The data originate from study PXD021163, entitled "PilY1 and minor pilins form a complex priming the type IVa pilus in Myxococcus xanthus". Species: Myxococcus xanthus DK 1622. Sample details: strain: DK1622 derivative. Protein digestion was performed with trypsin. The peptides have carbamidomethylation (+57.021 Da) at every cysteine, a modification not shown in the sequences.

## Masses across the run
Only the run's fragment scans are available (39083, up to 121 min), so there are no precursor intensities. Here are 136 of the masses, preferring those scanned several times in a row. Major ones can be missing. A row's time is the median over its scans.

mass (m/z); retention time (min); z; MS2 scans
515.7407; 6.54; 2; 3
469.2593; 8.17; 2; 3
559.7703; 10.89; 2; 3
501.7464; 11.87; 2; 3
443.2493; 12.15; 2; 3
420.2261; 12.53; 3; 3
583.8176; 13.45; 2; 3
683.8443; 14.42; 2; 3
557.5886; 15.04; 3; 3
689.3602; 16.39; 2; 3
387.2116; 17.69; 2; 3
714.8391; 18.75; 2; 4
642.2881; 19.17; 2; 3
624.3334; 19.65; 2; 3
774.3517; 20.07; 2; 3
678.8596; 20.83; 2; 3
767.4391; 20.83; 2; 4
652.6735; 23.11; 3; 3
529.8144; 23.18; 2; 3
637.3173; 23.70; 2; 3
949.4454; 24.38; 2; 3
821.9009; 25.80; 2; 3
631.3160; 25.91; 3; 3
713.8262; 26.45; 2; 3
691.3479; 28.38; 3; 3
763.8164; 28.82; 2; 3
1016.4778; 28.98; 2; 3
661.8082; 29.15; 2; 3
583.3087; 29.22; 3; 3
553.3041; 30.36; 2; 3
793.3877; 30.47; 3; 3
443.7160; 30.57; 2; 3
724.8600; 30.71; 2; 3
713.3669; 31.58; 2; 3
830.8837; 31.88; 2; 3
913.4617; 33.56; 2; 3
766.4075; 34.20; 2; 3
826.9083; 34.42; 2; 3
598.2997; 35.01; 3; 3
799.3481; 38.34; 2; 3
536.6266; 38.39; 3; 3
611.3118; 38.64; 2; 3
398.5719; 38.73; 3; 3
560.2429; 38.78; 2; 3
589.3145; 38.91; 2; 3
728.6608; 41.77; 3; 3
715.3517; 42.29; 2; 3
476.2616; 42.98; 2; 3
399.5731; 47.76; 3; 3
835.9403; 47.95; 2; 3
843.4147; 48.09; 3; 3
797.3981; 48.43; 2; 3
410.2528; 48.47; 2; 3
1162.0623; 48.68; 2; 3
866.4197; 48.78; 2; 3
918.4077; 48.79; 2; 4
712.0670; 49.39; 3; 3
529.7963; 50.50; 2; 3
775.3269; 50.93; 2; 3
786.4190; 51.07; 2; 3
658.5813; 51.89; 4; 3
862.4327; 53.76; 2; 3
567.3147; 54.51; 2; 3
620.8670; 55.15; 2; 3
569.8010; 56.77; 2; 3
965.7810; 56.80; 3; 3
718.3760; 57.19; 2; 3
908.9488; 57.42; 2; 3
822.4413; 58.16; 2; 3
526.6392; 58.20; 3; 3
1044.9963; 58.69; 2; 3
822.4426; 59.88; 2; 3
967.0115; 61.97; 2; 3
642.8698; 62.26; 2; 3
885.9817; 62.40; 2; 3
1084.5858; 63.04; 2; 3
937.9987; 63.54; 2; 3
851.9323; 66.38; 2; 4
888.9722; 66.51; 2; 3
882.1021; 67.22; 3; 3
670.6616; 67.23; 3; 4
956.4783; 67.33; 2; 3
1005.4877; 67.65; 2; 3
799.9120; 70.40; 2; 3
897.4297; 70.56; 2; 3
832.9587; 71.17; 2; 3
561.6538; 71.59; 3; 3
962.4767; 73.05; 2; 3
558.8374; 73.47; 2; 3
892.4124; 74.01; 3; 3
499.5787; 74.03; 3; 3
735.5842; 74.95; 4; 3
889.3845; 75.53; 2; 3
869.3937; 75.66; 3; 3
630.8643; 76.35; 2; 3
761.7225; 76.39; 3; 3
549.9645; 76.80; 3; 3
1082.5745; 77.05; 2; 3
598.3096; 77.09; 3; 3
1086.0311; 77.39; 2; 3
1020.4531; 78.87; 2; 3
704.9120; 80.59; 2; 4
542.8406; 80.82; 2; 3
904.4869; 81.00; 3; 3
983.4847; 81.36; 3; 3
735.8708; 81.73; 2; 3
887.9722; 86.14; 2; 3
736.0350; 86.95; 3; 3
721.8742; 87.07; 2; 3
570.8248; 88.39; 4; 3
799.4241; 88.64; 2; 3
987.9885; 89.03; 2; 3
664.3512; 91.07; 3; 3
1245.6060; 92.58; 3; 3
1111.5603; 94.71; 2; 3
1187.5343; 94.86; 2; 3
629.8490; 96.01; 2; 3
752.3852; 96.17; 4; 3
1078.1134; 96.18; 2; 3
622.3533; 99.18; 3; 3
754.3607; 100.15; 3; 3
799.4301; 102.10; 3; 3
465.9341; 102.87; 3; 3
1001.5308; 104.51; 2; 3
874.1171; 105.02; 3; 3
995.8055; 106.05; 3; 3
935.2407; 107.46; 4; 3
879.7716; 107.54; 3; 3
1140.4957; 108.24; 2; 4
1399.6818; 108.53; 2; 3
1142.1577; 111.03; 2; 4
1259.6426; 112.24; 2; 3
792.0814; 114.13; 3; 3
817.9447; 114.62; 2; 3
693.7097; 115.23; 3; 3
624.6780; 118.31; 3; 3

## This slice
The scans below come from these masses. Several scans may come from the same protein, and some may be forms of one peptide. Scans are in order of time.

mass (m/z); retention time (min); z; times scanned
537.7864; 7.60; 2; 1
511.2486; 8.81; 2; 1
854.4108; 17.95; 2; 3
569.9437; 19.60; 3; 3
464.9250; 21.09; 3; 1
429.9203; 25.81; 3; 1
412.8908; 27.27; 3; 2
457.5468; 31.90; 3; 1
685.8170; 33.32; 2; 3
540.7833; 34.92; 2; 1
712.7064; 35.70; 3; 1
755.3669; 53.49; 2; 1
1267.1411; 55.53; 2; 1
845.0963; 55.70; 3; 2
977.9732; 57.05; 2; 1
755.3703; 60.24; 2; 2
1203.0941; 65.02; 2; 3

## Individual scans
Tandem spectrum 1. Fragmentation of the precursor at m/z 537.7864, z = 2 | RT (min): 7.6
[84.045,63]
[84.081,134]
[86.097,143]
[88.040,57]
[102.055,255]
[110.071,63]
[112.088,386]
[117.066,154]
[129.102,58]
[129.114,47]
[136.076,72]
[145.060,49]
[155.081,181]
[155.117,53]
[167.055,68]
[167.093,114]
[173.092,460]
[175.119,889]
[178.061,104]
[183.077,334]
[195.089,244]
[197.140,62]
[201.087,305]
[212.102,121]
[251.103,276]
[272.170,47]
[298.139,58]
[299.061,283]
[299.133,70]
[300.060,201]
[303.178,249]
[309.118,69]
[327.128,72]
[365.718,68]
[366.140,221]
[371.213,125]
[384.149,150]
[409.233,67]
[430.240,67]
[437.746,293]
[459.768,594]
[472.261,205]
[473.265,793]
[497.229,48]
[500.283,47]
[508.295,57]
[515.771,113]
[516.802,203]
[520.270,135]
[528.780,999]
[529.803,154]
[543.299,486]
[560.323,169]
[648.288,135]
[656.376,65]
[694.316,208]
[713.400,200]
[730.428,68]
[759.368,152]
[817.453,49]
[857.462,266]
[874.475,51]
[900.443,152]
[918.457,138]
Peptide call: EAGSGLATGRR
Estimated confidence: 99%
Alternatives: none in contention
From: Protein ImpD (MXAN_4809, Q1D303)
Identified fragments:
* 528.780 = prec-H2O++
* 175.119 = y1+
* 473.265 = y10++
* 543.299 = y5-NH3+
* 173.092 = a2+
* 112.088 = R-NH3 immonium
* 183.077 = b2-H2O+
* 201.087 = b2+
* 437.746 = y9++
* 857.462 = y9-NH3+
* 102.055 = a1+
* 472.261 = y4-NH3+
* 713.400 = y7-NH3+
* 560.323 = y5+
* 117.066 = GS-CO internal
* 900.443 = b10+
* 384.149 = b5-H2O+
* 86.097 = L/I immonium
* 371.213 = y3-NH3+
* 327.128 = b4-H2O+
* 730.428 = y7+
* 365.718 = y7++
* 409.233 = y8++
* 656.376 = y6-NH3+
* 84.045 = E-H2O immonium
* 874.475 = y9+
* 145.060 = GS internal
* 817.453 = y8+
* 497.229 = b6-H2O+
* 129.114 = R immonium

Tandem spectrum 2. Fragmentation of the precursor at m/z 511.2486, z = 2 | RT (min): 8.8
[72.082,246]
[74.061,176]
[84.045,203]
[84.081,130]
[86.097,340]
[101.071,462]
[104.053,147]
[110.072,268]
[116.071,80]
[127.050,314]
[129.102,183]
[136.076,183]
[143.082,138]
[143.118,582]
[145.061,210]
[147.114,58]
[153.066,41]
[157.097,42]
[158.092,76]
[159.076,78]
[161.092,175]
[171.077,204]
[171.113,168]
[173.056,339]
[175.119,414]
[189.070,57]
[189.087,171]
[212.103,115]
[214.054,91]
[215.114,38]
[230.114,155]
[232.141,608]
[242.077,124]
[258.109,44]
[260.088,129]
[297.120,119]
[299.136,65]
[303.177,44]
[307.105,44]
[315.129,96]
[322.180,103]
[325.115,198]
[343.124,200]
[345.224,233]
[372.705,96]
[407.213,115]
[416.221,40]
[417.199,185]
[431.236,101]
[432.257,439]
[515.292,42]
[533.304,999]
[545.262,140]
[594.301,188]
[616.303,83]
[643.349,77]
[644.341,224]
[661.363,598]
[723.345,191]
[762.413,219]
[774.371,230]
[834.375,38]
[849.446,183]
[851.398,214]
Peptide call: GDSTQTSLGR
Estimated confidence: 99%
Alternatives: none in contention
From: Protein ImpD (MXAN_4809, Q1D303)
Identified fragments:
* 533.304 = y5+
* 232.141 = y2+
* 661.363 = y6+
* 143.118 = LG-CO internal
* 101.071 = Q immonium
* 432.257 = y4+
* 175.119 = y1+
* 86.097 = L/I immonium
* 173.056 = b2+
* 345.224 = y3+
* 644.341 = y6-NH3+
* 762.413 = y7+
* 145.061 = a2+
* 171.077 = ST-H2O internal
* 84.045 = Q-NH3 immonium
* 343.124 = b4-H2O+
* 849.446 = y8+
* 74.061 = T immonium
* 161.092 = ST-CO internal
* 189.087 = ST internal
* 171.113 = LG internal
* 230.114 = TQ internal
* 260.088 = b3+
* 242.077 = b3-H2O+
* 212.103 = TQ-H2O internal
* 322.180 = y6-H2O++
* 372.705 = y7-H2O++
* 643.349 = y6-H2O+
* 158.092 = y1-NH3+
* 515.292 = y5-H2O+
* 416.221 = y8-H2O++
* 215.114 = y2-NH3+

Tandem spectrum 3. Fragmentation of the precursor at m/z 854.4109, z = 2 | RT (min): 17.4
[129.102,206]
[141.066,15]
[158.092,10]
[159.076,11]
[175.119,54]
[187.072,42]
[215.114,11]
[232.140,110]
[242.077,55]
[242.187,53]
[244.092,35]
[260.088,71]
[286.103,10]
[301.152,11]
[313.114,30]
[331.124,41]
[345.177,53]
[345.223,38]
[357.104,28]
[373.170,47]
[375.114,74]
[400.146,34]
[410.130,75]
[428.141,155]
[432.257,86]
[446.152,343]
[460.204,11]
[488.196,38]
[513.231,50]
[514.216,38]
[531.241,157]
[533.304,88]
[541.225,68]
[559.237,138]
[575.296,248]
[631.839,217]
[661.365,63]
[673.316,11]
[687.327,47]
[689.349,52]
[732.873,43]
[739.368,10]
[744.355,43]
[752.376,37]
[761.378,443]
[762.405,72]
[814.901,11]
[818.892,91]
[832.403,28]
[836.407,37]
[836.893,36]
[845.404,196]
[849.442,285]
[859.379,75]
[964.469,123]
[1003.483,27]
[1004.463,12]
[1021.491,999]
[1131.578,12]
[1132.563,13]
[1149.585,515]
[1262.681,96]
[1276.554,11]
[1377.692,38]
Against scan 2, this peptide measures about 686.32 Da heavier. Recurring here: scan 2's y1+, y2+, y3+, y4+, y5+, y6+, y7+ and y8+. Shifted by that mass: scan 2's b2+ to 859.379 (b9+ here).
Peptide call: AN[+0.9840]GSDIKGDSTQTSLGR
Estimated confidence: 99%
Alternatives: none in contention
From: Protein ImpD (MXAN_4809, Q1D303)
Identified fragments:
* 1021.491 = y10+
* 1149.585 = y11+
* 761.378 = y15++
* 446.152 = b5+
* 849.442 = y8+
* 575.296 = y11++
* 631.839 = y12++
* 845.404 = prec-H2O++
* 531.241 = a6+
* 428.141 = b5-H2O+
* 559.237 = b6+
* 964.469 = y9+
* 232.140 = y2+
* 1262.681 = y12+
* 818.892 = y16++
* 533.304 = y5+
* 432.257 = y4+
* 859.379 = b9+
* 375.114 = N[+0.9840]GSD internal
* 762.405 = y7+
* 260.088 = N[+0.9840]GS internal
* 541.225 = b6-H2O+
* 661.365 = y6+
* 242.077 = N[+0.9840]GS-H2O internal
* 175.119 = y1+
* 242.187 = IK internal
* 689.349 = y13++
* 687.327 = b7+
* 373.170 = GSDI internal
* 744.355 = b8+
* 732.873 = y14++
* 187.072 = b2+
* 331.124 = b4+
* 345.223 = y3+
* 1377.692 = y13+
* 752.376 = y15-H2O++
* 244.092 = b3+
* 313.114 = b4-H2O+
* 832.403 = y8-NH3+
* 1003.483 = y10-H2O+
* 1132.563 = y11-NH3+
* 1131.578 = y11-H2O+
* 1004.463 = y10-NH3+
* 159.076 = a2+
* 215.114 = y2-NH3+
* 301.152 = KGD internal
* 1276.554 = b13+
* 158.092 = y1-NH3+

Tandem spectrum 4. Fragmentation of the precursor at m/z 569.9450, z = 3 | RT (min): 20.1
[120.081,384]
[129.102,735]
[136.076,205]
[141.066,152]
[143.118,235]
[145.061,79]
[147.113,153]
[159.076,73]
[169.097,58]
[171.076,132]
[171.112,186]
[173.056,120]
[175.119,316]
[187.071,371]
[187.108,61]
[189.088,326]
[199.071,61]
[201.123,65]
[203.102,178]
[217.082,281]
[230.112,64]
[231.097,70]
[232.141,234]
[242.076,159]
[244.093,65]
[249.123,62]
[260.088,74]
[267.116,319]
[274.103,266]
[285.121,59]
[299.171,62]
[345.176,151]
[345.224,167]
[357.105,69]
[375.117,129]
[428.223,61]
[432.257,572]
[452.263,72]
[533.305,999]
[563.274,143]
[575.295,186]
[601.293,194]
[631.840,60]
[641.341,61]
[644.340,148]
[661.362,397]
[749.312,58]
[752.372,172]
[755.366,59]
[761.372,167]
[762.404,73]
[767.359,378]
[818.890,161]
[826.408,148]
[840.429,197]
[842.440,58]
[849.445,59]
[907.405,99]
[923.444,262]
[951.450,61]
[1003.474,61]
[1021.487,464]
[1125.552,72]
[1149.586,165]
Same neutral mass as scan 3, at another charge, but 3 min later. Shared peaks include scan 3's y7+, y8+, y10+, y11+, y11++, y12++, y15++ and y16++.
Peptide call: AN[+0.9840]GSDIKGDSTQTSLGR
Estimated confidence: 99%
Alternatives: none in contention
From: Protein ImpD (MXAN_4809, Q1D303)
Identified fragments:
* 533.305 = y5+
* 432.257 = y4+
* 1021.487 = y10+
* 661.362 = y6+
* 767.359 = b16++
* 187.071 = b2+
* 189.088 = ST internal
* 175.119 = y1+
* 143.118 = LG-CO internal
* 232.141 = y2+
* 171.112 = LG internal
* 575.295 = y11++
* 752.372 = y15-H2O++
* 345.224 = y3+
* 761.372 = y15++
* 1149.586 = y11+
* 818.890 = y16++
* 242.076 = N[+0.9840]GS-H2O internal
* 644.340 = y6-NH3+
* 171.076 = ST-H2O internal
* 375.117 = N[+0.9840]GSD internal
* 173.056 = N[+0.9840]G internal
* 145.061 = GS internal
* 260.088 = N[+0.9840]GS internal
* 159.076 = a2+
* 762.404 = y7+
* 201.123 = SL internal
* 244.093 = b3+
* 230.112 = TQ internal
* 1003.474 = y10-H2O+
* 631.840 = y12++
* 849.445 = y8+

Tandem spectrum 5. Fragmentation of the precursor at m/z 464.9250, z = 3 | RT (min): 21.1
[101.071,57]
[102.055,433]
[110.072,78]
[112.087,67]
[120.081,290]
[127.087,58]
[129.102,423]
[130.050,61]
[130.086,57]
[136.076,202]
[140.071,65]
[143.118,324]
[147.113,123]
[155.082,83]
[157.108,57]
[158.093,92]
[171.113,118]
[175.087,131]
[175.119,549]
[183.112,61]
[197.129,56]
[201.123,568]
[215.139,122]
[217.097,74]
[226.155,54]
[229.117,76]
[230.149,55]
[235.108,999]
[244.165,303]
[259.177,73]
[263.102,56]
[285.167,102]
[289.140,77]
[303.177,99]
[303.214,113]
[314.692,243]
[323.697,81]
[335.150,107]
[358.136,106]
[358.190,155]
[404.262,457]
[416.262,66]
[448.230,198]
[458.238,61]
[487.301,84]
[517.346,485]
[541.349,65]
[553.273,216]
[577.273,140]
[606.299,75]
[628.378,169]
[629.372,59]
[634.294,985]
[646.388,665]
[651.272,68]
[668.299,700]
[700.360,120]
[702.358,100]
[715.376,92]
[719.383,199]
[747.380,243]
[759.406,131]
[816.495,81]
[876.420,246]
Peptide call: RQYEGIEITKR
Estimated confidence: 99%
Alternatives: none in contention
From: Protein ImpD (MXAN_4809, Q1D303)
Identified fragments:
* 634.294 = b5+
* 646.388 = y5+
* 175.119 = y1+
* 517.346 = y4+
* 404.262 = y3+
* 102.055 = E immonium
* 143.118 = GI-CO internal
* 876.420 = b7+
* 314.692 = y5-H2O++
* 747.380 = b6+
* 136.076 = Y immonium
* 719.383 = a6+
* 448.230 = b3+
* 628.378 = y5-H2O+
* 577.273 = b4+
* 215.139 = IT internal
* 171.113 = GI internal
* 303.214 = y2+
* 285.167 = b2+
* 158.093 = y1-NH3+
* 323.697 = y5++
* 816.495 = y7+
* 289.140 = b4++
* 606.299 = a5+
* 259.177 = y4++
* 112.087 = R-NH3 immonium
* 101.071 = Q immonium
* 157.108 = y1-H2O+
* 197.129 = IT-H2O internal
* 230.149 = TK internal

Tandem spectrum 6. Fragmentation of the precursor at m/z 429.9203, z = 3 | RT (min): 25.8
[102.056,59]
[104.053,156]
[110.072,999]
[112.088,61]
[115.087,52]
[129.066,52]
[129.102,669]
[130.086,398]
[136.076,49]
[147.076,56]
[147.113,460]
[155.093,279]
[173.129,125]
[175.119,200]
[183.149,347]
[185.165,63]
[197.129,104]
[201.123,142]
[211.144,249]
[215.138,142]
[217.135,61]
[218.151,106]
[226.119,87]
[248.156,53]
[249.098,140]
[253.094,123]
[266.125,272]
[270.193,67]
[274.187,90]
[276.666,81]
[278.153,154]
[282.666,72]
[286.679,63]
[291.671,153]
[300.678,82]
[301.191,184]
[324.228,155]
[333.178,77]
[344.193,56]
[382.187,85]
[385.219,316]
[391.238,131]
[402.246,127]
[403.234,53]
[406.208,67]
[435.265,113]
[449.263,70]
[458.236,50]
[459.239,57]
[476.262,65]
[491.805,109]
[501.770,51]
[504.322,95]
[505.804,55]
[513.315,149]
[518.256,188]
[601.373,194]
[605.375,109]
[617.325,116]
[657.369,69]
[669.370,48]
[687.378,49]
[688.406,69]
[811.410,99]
Peptide call: RIDKSSPLLMK
Estimated confidence: 99%
Alternatives: none in contention
From: Protein ImpD (MXAN_4809, Q1D303)
Identified fragments:
* 129.102 = y1-H2O+
* 147.113 = y1+
* 130.086 = y1-NH3+
* 385.219 = b3+
* 601.373 = y5+
* 301.191 = y5++
* 104.053 = M immonium
* 324.228 = PLL internal
* 278.153 = y2+
* 291.671 = b5-H2O++
* 513.315 = b4+
* 391.238 = y3+
* 504.322 = y4+
* 300.678 = b5++
* 449.263 = b8++
* 688.406 = y6+
* 270.193 = b2+
* 112.088 = R-NH3 immonium
* 344.193 = b6++
* 505.804 = b9++
* 248.156 = b4-H2O++
* 687.378 = b6+
* 669.370 = b6-H2O+

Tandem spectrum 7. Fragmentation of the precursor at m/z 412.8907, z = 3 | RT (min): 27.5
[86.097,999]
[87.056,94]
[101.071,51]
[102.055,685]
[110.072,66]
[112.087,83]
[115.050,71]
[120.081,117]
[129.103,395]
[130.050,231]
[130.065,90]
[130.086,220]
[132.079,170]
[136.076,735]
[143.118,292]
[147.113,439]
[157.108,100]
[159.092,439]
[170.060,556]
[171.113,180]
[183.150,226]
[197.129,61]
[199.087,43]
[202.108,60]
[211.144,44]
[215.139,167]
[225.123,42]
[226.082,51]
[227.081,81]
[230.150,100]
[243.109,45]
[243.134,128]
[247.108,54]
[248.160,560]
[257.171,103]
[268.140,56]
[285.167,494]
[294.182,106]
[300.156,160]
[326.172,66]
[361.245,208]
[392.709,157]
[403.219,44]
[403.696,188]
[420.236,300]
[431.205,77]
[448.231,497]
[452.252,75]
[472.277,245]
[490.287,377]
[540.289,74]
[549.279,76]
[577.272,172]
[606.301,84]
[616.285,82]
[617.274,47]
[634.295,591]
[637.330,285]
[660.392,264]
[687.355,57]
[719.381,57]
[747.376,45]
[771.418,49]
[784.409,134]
Relative to scan 5, the neutral mass is about 156.10 Da lighter. Recurring here: that scan's b2+, b3+, b4+, b5+ and b6+. Shifted by that mass: that scan's y2+ to 147.113 (y1+ here), y3+ to 248.160 (y2+ here), y4+ to 361.245 (y3+ here), y5+ to 490.287 (y4+ here), y7+ to 660.392 (y6+ here).
Peptide call: RQYEGIEITK
Estimated confidence: 99%
Alternatives: none in contention
From: Protein ImpD (MXAN_4809, Q1D303)
Identified fragments:
* 86.097 = L/I immonium
* 136.076 = Y immonium
* 102.055 = E immonium
* 634.295 = b5+
* 248.160 = y2+
* 448.231 = b3+
* 285.167 = b2+
* 147.113 = y1+
* 129.103 = y1-H2O+
* 490.287 = y4+
* 420.236 = a3+
* 143.118 = GI-CO internal
* 660.392 = y6+
* 472.277 = y4-H2O+
* 130.086 = y1-NH3+
* 361.245 = y3+
* 171.113 = GI internal
* 577.272 = b4+
* 215.139 = IT internal
* 300.156 = EGI internal
* 243.134 = IE internal
* 257.171 = a2+
* 230.150 = y2-H2O+
* 606.301 = a5+
* 112.087 = R-NH3 immonium
* 616.285 = b5-H2O+
* 431.205 = b3-NH3+
* 549.279 = a4+
* 197.129 = IT-H2O internal
* 719.381 = a6+
* 268.140 = b2-NH3+
* 101.071 = Q immonium
* 771.418 = y7-H2O+
* 747.376 = b6+
* 225.123 = IE-H2O internal

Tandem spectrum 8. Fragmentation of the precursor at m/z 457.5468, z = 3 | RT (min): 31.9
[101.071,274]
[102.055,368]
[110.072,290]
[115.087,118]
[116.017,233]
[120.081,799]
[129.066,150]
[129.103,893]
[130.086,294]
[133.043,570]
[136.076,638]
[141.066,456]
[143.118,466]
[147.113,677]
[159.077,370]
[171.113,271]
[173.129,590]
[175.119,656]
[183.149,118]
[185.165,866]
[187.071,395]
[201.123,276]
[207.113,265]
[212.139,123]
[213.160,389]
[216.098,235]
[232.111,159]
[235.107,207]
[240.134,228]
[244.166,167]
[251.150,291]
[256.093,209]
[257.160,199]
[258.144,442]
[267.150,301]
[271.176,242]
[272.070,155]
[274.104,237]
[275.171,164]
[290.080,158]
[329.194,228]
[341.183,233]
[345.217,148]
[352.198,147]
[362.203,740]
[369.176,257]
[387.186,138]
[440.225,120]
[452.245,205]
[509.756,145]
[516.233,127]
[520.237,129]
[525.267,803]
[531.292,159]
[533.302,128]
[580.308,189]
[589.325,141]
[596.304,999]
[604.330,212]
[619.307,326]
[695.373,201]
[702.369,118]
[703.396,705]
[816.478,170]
Peptide call: ADSIECVAYSQK
Estimated confidence: 99%
Alternatives: none in contention
From: Protein ImpD (MXAN_4809, Q1D303)
Identified fragments:
* 596.304 = y5+
* 129.103 = y1-H2O+
* 525.267 = y4+
* 362.203 = y3+
* 147.113 = y1+
* 136.076 = Y immonium
* 133.043 = C(cam) immonium
* 258.144 = y2-NH3+
* 187.071 = b2+
* 159.077 = a2+
* 102.055 = E immonium
* 130.086 = y1-NH3+
* 101.071 = Q immonium
* 369.176 = b4-H2O+
* 274.104 = b3+
* 256.093 = b3-H2O+
* 695.373 = y6+
* 257.160 = y2-H2O+
* 275.171 = y2+
* 387.186 = b4+
* 516.233 = b5+

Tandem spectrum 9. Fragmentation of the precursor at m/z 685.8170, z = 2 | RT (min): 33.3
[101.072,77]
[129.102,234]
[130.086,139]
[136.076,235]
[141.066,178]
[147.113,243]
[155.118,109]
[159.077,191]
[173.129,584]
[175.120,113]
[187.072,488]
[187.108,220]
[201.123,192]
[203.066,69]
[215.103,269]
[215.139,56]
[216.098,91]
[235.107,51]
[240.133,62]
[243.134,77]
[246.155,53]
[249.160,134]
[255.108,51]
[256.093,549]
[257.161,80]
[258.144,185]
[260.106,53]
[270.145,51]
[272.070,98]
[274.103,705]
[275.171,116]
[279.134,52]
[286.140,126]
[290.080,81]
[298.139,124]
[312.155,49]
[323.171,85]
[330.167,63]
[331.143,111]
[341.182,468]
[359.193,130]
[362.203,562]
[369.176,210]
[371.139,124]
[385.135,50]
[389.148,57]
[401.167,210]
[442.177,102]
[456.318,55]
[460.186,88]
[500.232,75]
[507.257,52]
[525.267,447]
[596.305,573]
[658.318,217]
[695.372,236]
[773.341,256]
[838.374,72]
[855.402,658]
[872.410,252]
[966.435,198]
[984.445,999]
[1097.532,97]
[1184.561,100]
Same neutral mass as scan 8, at another charge. The peaks in common include scan 8's b2+, b3+, y1+, y2+, y3+, y4+, y5+ and y6+.
Peptide call: ADSIECVAYSQK
Estimated confidence: 99%
Alternatives: none in contention
From: Protein ImpD (MXAN_4809, Q1D303)
Identified fragments:
* 984.445 = y8+
* 274.103 = b3+
* 855.402 = y7+
* 173.129 = SI-CO internal
* 596.305 = y5+
* 362.203 = y3+
* 256.093 = b3-H2O+
* 187.072 = b2+
* 525.267 = y4+
* 147.113 = y1+
* 695.372 = y6+
* 136.076 = Y immonium
* 129.102 = y1-H2O+
* 369.176 = b4-H2O+
* 966.435 = y8-H2O+
* 201.123 = SI internal
* 159.077 = a2+
* 258.144 = y2-NH3+
* 130.086 = y1-NH3+
* 371.139 = ECV-H2O internal
* 275.171 = y2+
* 331.143 = CVA internal
* 1184.561 = y10+
* 272.070 = EC-H2O internal
* 1097.532 = y9+
* 216.098 = SQ internal
* 460.186 = ECVA internal
* 290.080 = EC internal
* 257.161 = y2-H2O+
* 243.134 = IE internal
* 101.072 = Q immonium
* 838.374 = y7-NH3+
* 203.066 = DS internal
* 330.167 = SIE internal
* 389.148 = ECV internal
* 215.139 = IE-CO internal
* 260.106 = CV internal
* 507.257 = y4-H2O+
* 235.107 = AY internal
* 312.155 = SIE-H2O internal

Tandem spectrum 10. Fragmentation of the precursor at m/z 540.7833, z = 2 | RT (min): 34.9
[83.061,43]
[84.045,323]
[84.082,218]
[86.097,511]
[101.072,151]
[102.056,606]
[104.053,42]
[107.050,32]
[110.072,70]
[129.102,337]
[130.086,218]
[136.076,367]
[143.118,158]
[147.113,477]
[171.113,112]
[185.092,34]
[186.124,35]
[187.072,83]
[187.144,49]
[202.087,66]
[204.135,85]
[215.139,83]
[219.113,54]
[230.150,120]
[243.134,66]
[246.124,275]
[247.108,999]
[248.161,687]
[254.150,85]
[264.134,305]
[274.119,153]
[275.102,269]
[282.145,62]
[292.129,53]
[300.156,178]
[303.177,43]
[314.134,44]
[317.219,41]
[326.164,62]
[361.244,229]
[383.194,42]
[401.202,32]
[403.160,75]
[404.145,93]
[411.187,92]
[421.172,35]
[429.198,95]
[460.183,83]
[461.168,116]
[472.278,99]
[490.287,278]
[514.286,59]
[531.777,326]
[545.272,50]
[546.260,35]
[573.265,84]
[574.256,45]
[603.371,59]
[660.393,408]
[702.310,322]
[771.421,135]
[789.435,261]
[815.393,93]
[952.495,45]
Compared with scan 7, this peptide measures about 156.10 Da lighter. The peaks in common include scan 7's y1+, y2+, y3+, y4+ and y6+. Shifted by that mass: that scan's b3+ to 292.129 (b2+ here), b4+ to 421.172 (b3+ here).
Peptide call: QYEGIEITK
Estimated confidence: 99%
Alternatives: none in contention
From: Protein ImpD (MXAN_4809, Q1D303)
Identified fragments:
* 248.161 = y2+
* 102.056 = E immonium
* 86.097 = L/I immonium
* 147.113 = y1+
* 660.393 = y6+
* 136.076 = Y immonium
* 129.102 = y1-H2O+
* 531.777 = prec-H2O++
* 84.045 = E-H2O immonium
* 702.310 = b6-H2O+
* 264.134 = a2+
* 490.287 = y4+
* 275.102 = b2-NH3+
* 789.435 = y7+
* 361.244 = y3+
* 84.082 = K-NH3 immonium
* 130.086 = y1-NH3+
* 300.156 = EGI internal
* 143.118 = GI-CO internal
* 274.119 = b2-H2O+
* 101.072 = a1+
* 771.421 = y7-H2O+
* 230.150 = y2-H2O+
* 461.168 = b4-NH3+
* 171.113 = GI internal
* 472.278 = y4-H2O+
* 429.198 = EGIE internal
* 815.393 = b7-H2O+
* 404.145 = b3-NH3+
* 573.265 = b5-H2O+
* 187.072 = EG internal
* 460.183 = b4-H2O+
* 215.139 = IT internal
* 403.160 = b3-H2O+
* 243.134 = IE internal
* 282.145 = EGI-H2O internal
* 603.371 = y5+
* 292.129 = b2+
* 187.144 = IT-CO internal
* 952.495 = y8+
* 574.256 = b5-NH3+
* 421.172 = b3+

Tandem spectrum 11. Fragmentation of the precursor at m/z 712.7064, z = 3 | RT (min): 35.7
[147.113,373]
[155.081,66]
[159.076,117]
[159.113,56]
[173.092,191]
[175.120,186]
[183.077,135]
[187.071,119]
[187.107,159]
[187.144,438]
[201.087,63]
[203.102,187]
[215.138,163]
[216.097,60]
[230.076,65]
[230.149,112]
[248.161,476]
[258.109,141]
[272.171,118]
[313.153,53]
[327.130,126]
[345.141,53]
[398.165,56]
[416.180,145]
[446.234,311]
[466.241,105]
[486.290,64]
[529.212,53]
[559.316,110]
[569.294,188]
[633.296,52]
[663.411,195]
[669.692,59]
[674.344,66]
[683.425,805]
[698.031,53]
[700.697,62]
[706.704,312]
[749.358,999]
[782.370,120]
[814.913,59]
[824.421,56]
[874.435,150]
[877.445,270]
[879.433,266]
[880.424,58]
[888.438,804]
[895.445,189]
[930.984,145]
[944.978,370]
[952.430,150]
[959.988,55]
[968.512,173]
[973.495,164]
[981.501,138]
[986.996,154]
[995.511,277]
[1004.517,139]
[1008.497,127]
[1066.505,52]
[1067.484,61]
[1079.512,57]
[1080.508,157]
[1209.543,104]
Peptide call: EAGSGLATGRRQYEGIEITK
Estimated confidence: 90%
Alternatives: none in contention
From: Protein ImpD (MXAN_4809, Q1D303)
Identified fragments:
* 888.438 = b17++
* 248.161 = y2+
* 147.113 = y1+
* 944.978 = b18++
* 706.704 = prec-H2O+++
* 995.511 = b19++
* 879.433 = b17-H2O++
* 173.092 = a2+
* 968.512 = y18++
* 986.996 = b19-NH3++
* 258.109 = b3+
* 183.077 = b2-H2O+
* 327.130 = b4-H2O+
* 230.149 = y2-H2O+
* 674.344 = b13++
* 201.087 = b2+
* 216.097 = AGS internal
* 814.913 = b16-H2O++
* 669.692 = y19+++
* 345.141 = b4+

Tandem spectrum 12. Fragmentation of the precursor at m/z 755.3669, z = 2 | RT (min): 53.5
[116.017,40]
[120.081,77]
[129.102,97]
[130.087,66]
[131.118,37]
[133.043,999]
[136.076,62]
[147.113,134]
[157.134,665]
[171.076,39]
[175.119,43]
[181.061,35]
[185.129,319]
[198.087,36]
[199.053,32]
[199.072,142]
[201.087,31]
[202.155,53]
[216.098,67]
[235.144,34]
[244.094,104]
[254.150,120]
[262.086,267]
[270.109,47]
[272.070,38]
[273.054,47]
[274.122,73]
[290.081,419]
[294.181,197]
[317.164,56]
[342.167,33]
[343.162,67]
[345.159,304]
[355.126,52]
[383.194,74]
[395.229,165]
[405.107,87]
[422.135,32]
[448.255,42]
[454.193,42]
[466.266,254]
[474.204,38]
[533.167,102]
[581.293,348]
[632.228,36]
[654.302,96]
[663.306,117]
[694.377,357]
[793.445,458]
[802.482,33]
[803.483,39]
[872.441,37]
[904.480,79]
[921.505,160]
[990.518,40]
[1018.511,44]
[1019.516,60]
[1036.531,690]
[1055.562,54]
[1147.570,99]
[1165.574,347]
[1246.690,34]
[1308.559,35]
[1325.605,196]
Peptide call: ALCEN[+0.9840]QVIDATFK
Estimated confidence: 99%
Alternatives: none in contention
From: Protein ImpD (MXAN_4809, Q1D303)
Identified fragments:
* 133.043 = C(cam) immonium
* 1036.531 = y9+
* 157.134 = a2+
* 793.445 = y7+
* 290.081 = CE internal
* 694.377 = y6+
* 581.293 = y5+
* 1165.574 = y10+
* 185.129 = b2+
* 345.159 = b3+
* 262.086 = CE-CO internal
* 466.266 = y4+
* 294.181 = y2+
* 1325.605 = y11+
* 395.229 = y3+
* 921.505 = y8+
* 147.113 = y1+
* 663.306 = y11++
* 244.094 = N[+0.9840]Q internal
* 533.167 = CEN[+0.9840]Q internal
* 1147.570 = y10-H2O+
* 129.102 = y1-H2O+
* 654.302 = y11-H2O++
* 405.107 = CEN[+0.9840] internal
* 904.480 = y8-NH3+
* 120.081 = F immonium
* 274.122 = LC internal
* 343.162 = N[+0.9840]QV internal
* 216.098 = N[+0.9840]Q-CO internal
* 130.087 = y1-NH3+
* 317.164 = a3+
* 448.255 = y4-H2O+
* 272.070 = CE-H2O internal
* 474.204 = b4+

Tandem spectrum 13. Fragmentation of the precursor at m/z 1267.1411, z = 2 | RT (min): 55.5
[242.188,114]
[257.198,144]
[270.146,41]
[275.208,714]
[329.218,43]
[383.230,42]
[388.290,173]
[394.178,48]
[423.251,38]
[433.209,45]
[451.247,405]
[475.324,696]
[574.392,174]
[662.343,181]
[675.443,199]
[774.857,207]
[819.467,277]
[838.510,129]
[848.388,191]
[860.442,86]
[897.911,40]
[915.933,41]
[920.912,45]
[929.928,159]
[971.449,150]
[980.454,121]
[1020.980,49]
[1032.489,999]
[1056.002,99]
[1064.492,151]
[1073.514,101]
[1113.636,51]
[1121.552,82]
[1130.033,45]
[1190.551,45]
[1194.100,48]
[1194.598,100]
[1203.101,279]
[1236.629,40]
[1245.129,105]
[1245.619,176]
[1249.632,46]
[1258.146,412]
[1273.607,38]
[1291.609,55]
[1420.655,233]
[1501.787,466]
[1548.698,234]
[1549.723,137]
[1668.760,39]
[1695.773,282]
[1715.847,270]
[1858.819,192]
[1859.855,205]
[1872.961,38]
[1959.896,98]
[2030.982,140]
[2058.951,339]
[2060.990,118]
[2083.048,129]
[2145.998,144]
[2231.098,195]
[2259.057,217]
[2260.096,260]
Peptide call: FFRPNPTGDGTTEQFYTVSIKK
Estimated confidence: 99%
Alternatives: none in contention
From: Protein ImpD (MXAN_4809, Q1D303)
Identified fragments:
* 1032.489 = b9+
* 275.208 = y2+
* 475.324 = y4+
* 1501.787 = y13+
* 1258.146 = prec-H2O++
* 451.247 = b3+
* 2058.951 = b18+
* 1695.773 = b15+
* 1548.698 = b14+
* 1420.655 = b13+
* 2259.057 = b20+
* 774.857 = b14++
* 675.443 = y6+
* 1858.819 = b16+
* 848.388 = b15++
* 662.343 = b5+
* 574.392 = y5+
* 388.290 = y3+
* 929.928 = b16++
* 1064.492 = b19-H2O++
* 971.449 = b17-H2O++
* 257.198 = y2-H2O+
* 2145.998 = b19+
* 2083.048 = y19+
* 838.510 = y7+
* 980.454 = b17++
* 242.188 = IK internal
* 1073.514 = b19++
* 1194.598 = b21++ iso1
* 1959.896 = b17+
* 860.442 = b7+
* 1291.609 = b12+
* 1113.636 = y9+
* 1020.980 = b18-H2O++
* 1194.100 = b21++
* 1190.551 = b11+
* 1130.033 = b20++
* 920.912 = b16-H2O++
* 329.218 = SIK internal
* 1273.607 = b12-H2O+
* 423.251 = a3+

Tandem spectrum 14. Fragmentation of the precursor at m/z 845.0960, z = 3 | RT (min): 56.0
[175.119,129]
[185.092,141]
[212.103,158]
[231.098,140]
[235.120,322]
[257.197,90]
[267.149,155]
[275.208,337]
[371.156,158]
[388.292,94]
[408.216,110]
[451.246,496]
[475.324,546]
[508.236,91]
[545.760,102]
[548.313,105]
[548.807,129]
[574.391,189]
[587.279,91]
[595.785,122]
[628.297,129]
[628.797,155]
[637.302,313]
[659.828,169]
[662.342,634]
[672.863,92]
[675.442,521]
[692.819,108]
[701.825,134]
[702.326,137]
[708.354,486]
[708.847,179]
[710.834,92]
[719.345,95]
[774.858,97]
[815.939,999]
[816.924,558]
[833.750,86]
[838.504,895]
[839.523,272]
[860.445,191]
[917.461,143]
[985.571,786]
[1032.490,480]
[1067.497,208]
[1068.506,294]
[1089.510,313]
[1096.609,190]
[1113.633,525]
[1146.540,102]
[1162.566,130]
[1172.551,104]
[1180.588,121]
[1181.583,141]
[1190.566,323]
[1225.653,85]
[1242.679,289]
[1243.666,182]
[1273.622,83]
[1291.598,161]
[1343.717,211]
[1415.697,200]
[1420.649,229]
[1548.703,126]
The same neutral mass as scan 13, in a different charge state and at about the same time. Recurring here: that scan's b14++, y2+, y3+, y4+, y5+, y6+, y7+ and y9+.
Peptide call: FFRPNPTGDGTTEQFYTVSIKK
Estimated confidence: 99%
Alternatives: none in contention
From: Protein ImpD (MXAN_4809, Q1D303)
Identified fragments:
* 838.504 = y7+
* 985.571 = y8+
* 662.342 = b5+
* 475.324 = y4+
* 1113.633 = y9+
* 675.442 = y6+
* 451.246 = b3+
* 1032.490 = b9+
* 275.208 = y2+
* 1190.566 = b11+
* 637.302 = b12-H2O++
* 1089.510 = b10+
* 1242.679 = y10+
* 1420.649 = b13+
* 1343.717 = y11+
* 860.445 = b7+
* 1096.609 = y9-NH3+
* 574.391 = y5+
* 1291.598 = b12+
* 371.156 = PTGD internal
* 212.103 = PN internal
* 267.149 = a2+
* 917.461 = b8+
* 231.098 = TE internal
* 702.326 = b13-H2O++ iso1
* 701.825 = b13-H2O++
* 1162.566 = a11+
* 548.807 = y9-NH3++
* 1548.703 = b14+
* 595.785 = b11++
* 548.313 = y9-H2O++
* 1172.551 = b11-H2O+
* 774.858 = b14++
* 388.292 = y3+
* 710.834 = b13++
* 508.236 = b9-NH3++
* 257.197 = y2-H2O+
* 1225.653 = y10-NH3+

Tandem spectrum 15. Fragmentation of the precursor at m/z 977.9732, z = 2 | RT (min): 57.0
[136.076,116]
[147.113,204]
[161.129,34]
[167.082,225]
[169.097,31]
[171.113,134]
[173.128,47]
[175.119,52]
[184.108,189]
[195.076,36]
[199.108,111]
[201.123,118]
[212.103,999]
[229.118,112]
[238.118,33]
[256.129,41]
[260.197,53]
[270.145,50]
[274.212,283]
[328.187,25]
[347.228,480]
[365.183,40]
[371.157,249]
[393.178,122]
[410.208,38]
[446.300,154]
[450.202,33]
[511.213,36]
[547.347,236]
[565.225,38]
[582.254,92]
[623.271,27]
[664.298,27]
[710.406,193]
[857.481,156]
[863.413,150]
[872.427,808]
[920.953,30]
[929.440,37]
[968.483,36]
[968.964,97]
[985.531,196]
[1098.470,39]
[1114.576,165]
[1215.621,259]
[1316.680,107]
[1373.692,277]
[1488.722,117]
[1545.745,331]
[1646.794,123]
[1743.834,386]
Peptide call: PNPTGDGTTEQFYTVSIK
Estimated confidence: 99%
Alternatives: none in contention
From: Protein ImpD (MXAN_4809, Q1D303)
Identified fragments:
* 212.103 = b2+
* 872.427 = y16++
* 347.228 = y3+
* 1743.834 = y16+
* 1545.745 = y14+
* 1373.692 = y12+
* 1215.621 = y10+
* 371.157 = PTGD internal
* 547.347 = y5+
* 147.113 = y1+
* 985.531 = y8+
* 710.406 = y6+
* 184.108 = a2+
* 1114.576 = y9+
* 857.481 = y7+
* 446.300 = y4+
* 863.413 = y16-H2O++
* 171.113 = PT-CO internal
* 1646.794 = y15+
* 393.178 = b4-NH3+
* 201.123 = TV internal
* 1488.722 = y13+
* 136.076 = Y immonium
* 199.108 = PT internal
* 1316.680 = y11+
* 968.964 = prec-H2O++
* 582.254 = b6+
* 260.197 = y2+
* 173.128 = TV-CO internal
* 256.129 = PTG internal
* 1098.470 = b11+
* 410.208 = b4+
* 565.225 = b6-NH3+
* 929.440 = y17++
* 195.076 = b2-NH3+
* 450.202 = b5-NH3+
* 238.118 = PTG-H2O internal

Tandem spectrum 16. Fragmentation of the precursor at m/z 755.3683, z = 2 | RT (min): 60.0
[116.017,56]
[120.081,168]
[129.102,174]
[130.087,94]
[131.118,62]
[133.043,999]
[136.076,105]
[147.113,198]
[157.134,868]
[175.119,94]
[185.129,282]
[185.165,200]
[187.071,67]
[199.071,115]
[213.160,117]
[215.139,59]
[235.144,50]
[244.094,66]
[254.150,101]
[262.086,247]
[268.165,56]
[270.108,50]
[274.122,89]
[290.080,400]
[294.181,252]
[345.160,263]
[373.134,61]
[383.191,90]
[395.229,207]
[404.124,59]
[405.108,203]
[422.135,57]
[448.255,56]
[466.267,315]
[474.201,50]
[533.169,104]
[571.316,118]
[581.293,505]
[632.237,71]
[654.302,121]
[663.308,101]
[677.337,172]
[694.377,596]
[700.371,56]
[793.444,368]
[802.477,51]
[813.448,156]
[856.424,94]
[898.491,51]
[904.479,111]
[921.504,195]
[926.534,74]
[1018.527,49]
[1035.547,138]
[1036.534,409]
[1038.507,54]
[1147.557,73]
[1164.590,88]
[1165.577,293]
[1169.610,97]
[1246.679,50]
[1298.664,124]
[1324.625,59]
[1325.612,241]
The same precursor as scan 12, but 6 min later. The peaks in common include that scan's y5+, y6+, y7+, y8+, y9+, y10+, y11+ and y11++.
Peptide call: ALCEN[+0.9840]QVIDATFK
Estimated confidence: 98%
Alternatives: none in contention
From: Protein ImpD (MXAN_4809, Q1D303)
Identified fragments:
* 133.043 = C(cam) immonium
* 157.134 = a2+
* 694.377 = y6+
* 581.293 = y5+
* 1036.534 = y9+
* 290.080 = CE internal
* 793.444 = y7+
* 466.267 = y4+
* 1165.577 = y10+
* 185.129 = b2+
* 345.160 = b3+
* 294.181 = y2+
* 262.086 = CE-CO internal
* 1325.612 = y11+
* 395.229 = y3+
* 405.108 = CEN[+0.9840] internal
* 185.165 = VI-CO internal
* 147.113 = y1+
* 921.504 = y8+
* 129.102 = y1-H2O+
* 120.081 = F immonium
* 654.302 = y11-H2O++
* 213.160 = VI internal
* 904.479 = y8-NH3+
* 533.169 = CEN[+0.9840]Q internal
* 663.308 = y11++
* 130.087 = y1-NH3+
* 274.122 = LC internal
* 1147.557 = y10-H2O+
* 187.071 = DA internal
* 244.094 = N[+0.9840]Q internal
* 373.134 = EN[+0.9840]Q internal
* 448.255 = y4-H2O+
* 474.201 = b4+
* 1018.527 = y9-H2O+

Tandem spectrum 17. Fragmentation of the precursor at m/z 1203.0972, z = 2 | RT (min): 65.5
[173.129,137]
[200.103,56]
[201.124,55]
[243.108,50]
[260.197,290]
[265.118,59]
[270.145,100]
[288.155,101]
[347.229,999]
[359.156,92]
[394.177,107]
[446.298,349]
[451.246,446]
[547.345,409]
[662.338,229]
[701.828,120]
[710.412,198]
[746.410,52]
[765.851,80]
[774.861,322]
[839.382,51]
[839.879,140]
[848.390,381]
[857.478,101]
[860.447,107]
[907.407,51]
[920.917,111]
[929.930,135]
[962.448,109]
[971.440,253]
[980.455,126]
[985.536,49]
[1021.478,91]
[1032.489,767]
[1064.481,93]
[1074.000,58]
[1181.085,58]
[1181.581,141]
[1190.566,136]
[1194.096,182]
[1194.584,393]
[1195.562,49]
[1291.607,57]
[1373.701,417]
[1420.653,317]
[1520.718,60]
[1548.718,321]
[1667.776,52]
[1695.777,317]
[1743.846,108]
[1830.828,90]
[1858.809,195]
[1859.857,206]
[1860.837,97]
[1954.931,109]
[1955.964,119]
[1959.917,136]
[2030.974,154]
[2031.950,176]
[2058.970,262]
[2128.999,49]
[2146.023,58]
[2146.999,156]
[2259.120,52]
Relative to scan 14, this peptide measures about 128.09 Da lighter. Recurring here: that scan's b5+, b7+, b9+, b11+, b12+, b13+, b14+ and b14++. Moved by the same mass: scan 14's y4+ to 347.229 (y3+ here), y5+ to 446.298 (y4+ here), y6+ to 547.345 (y5+ here), y7+ to 710.412 (y6+ here), y8+ to 857.478 (y7+ here).
Peptide call: FFRPNPTGDGTTEQFYTVSIK
Estimated confidence: 99%
Alternatives: none in contention
From: Protein ImpD (MXAN_4809, Q1D303)
Identified fragments:
* 347.229 = y3+
* 1032.489 = b9+
* 451.246 = b3+
* 1373.701 = y12+
* 547.345 = y5+
* 1194.584 = prec-NH3++
* 848.390 = b15++
* 446.298 = y4+
* 774.861 = b14++
* 1548.718 = b14+
* 1420.653 = b13+
* 1695.777 = b15+
* 260.197 = y2+
* 2058.970 = b18+
* 971.440 = b17-H2O++
* 662.338 = b5+
* 710.412 = y6+
* 1194.096 = prec-H2O++
* 2030.974 = a18+
* 839.879 = b15-NH3++
* 173.129 = TV-CO internal
* 1190.566 = b11+
* 1959.917 = b17+
* 929.930 = b16++
* 980.455 = b17++
* 701.828 = b13-H2O++
* 920.917 = b16-H2O++
* 1954.931 = y18+
* 1743.846 = y16+
* 860.447 = b7+
* 288.155 = TVS internal
* 857.478 = y7+
* 270.145 = TVS-H2O internal
* 1064.481 = b19-H2O++
* 359.156 = TEQ internal
* 1021.478 = b18-NH3++
* 765.851 = b14-H2O++
* 1520.718 = a14+
* 265.118 = YT internal
* 2146.023 = b19+
* 1291.607 = b12+
* 201.124 = TV internal
* 1667.776 = a15+
* 839.382 = b15-H2O++
* 985.536 = y8+
* 2128.999 = b19-NH3+

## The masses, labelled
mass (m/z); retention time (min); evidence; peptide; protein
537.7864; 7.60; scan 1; EAGSGLATGRR; Protein ImpD (Q1D303)
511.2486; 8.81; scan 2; GDSTQTSLGR; Protein ImpD (Q1D303)
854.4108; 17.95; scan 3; AN[+0.9840]GSDIKGDSTQTSLGR; Protein ImpD (Q1D303)
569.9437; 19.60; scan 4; AN[+0.9840]GSDIKGDSTQTSLGR; Protein ImpD (Q1D303)
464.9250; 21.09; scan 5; RQYEGIEITKR; Protein ImpD (Q1D303)
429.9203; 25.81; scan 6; RIDKSSPLLMK; Protein ImpD (Q1D303)
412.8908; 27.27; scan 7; RQYEGIEITK; Protein ImpD (Q1D303)
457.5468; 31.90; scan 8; ADSIECVAYSQK; Protein ImpD (Q1D303)
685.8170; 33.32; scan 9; ADSIECVAYSQK; Protein ImpD (Q1D303)
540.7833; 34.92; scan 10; QYEGIEITK; Protein ImpD (Q1D303)
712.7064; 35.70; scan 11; EAGSGLATGRRQYEGIEITK; Protein ImpD (Q1D303)
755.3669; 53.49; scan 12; ALCEN[+0.9840]QVIDATFK; Protein ImpD (Q1D303)
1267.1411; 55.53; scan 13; FFRPNPTGDGTTEQFYTVSIKK; Protein ImpD (Q1D303)
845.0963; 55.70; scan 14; FFRPNPTGDGTTEQFYTVSIKK; Protein ImpD (Q1D303)
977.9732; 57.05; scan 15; PNPTGDGTTEQFYTVSIK; Protein ImpD (Q1D303)
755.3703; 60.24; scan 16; ALCEN[+0.9840]QVIDATFK; Protein ImpD (Q1D303)
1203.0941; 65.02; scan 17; FFRPNPTGDGTTEQFYTVSIK; Protein ImpD (Q1D303)

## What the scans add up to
- Scans 1, 2, 3, 4, 5, 6, 7, 8, 9, 10, 11, 12, 13, 14, 15, 16 and 17: 13 peptides of Protein ImpD (MXAN_4809, Q1D303). These scans cover residues 11-39 and 45-110 of its 163 residues.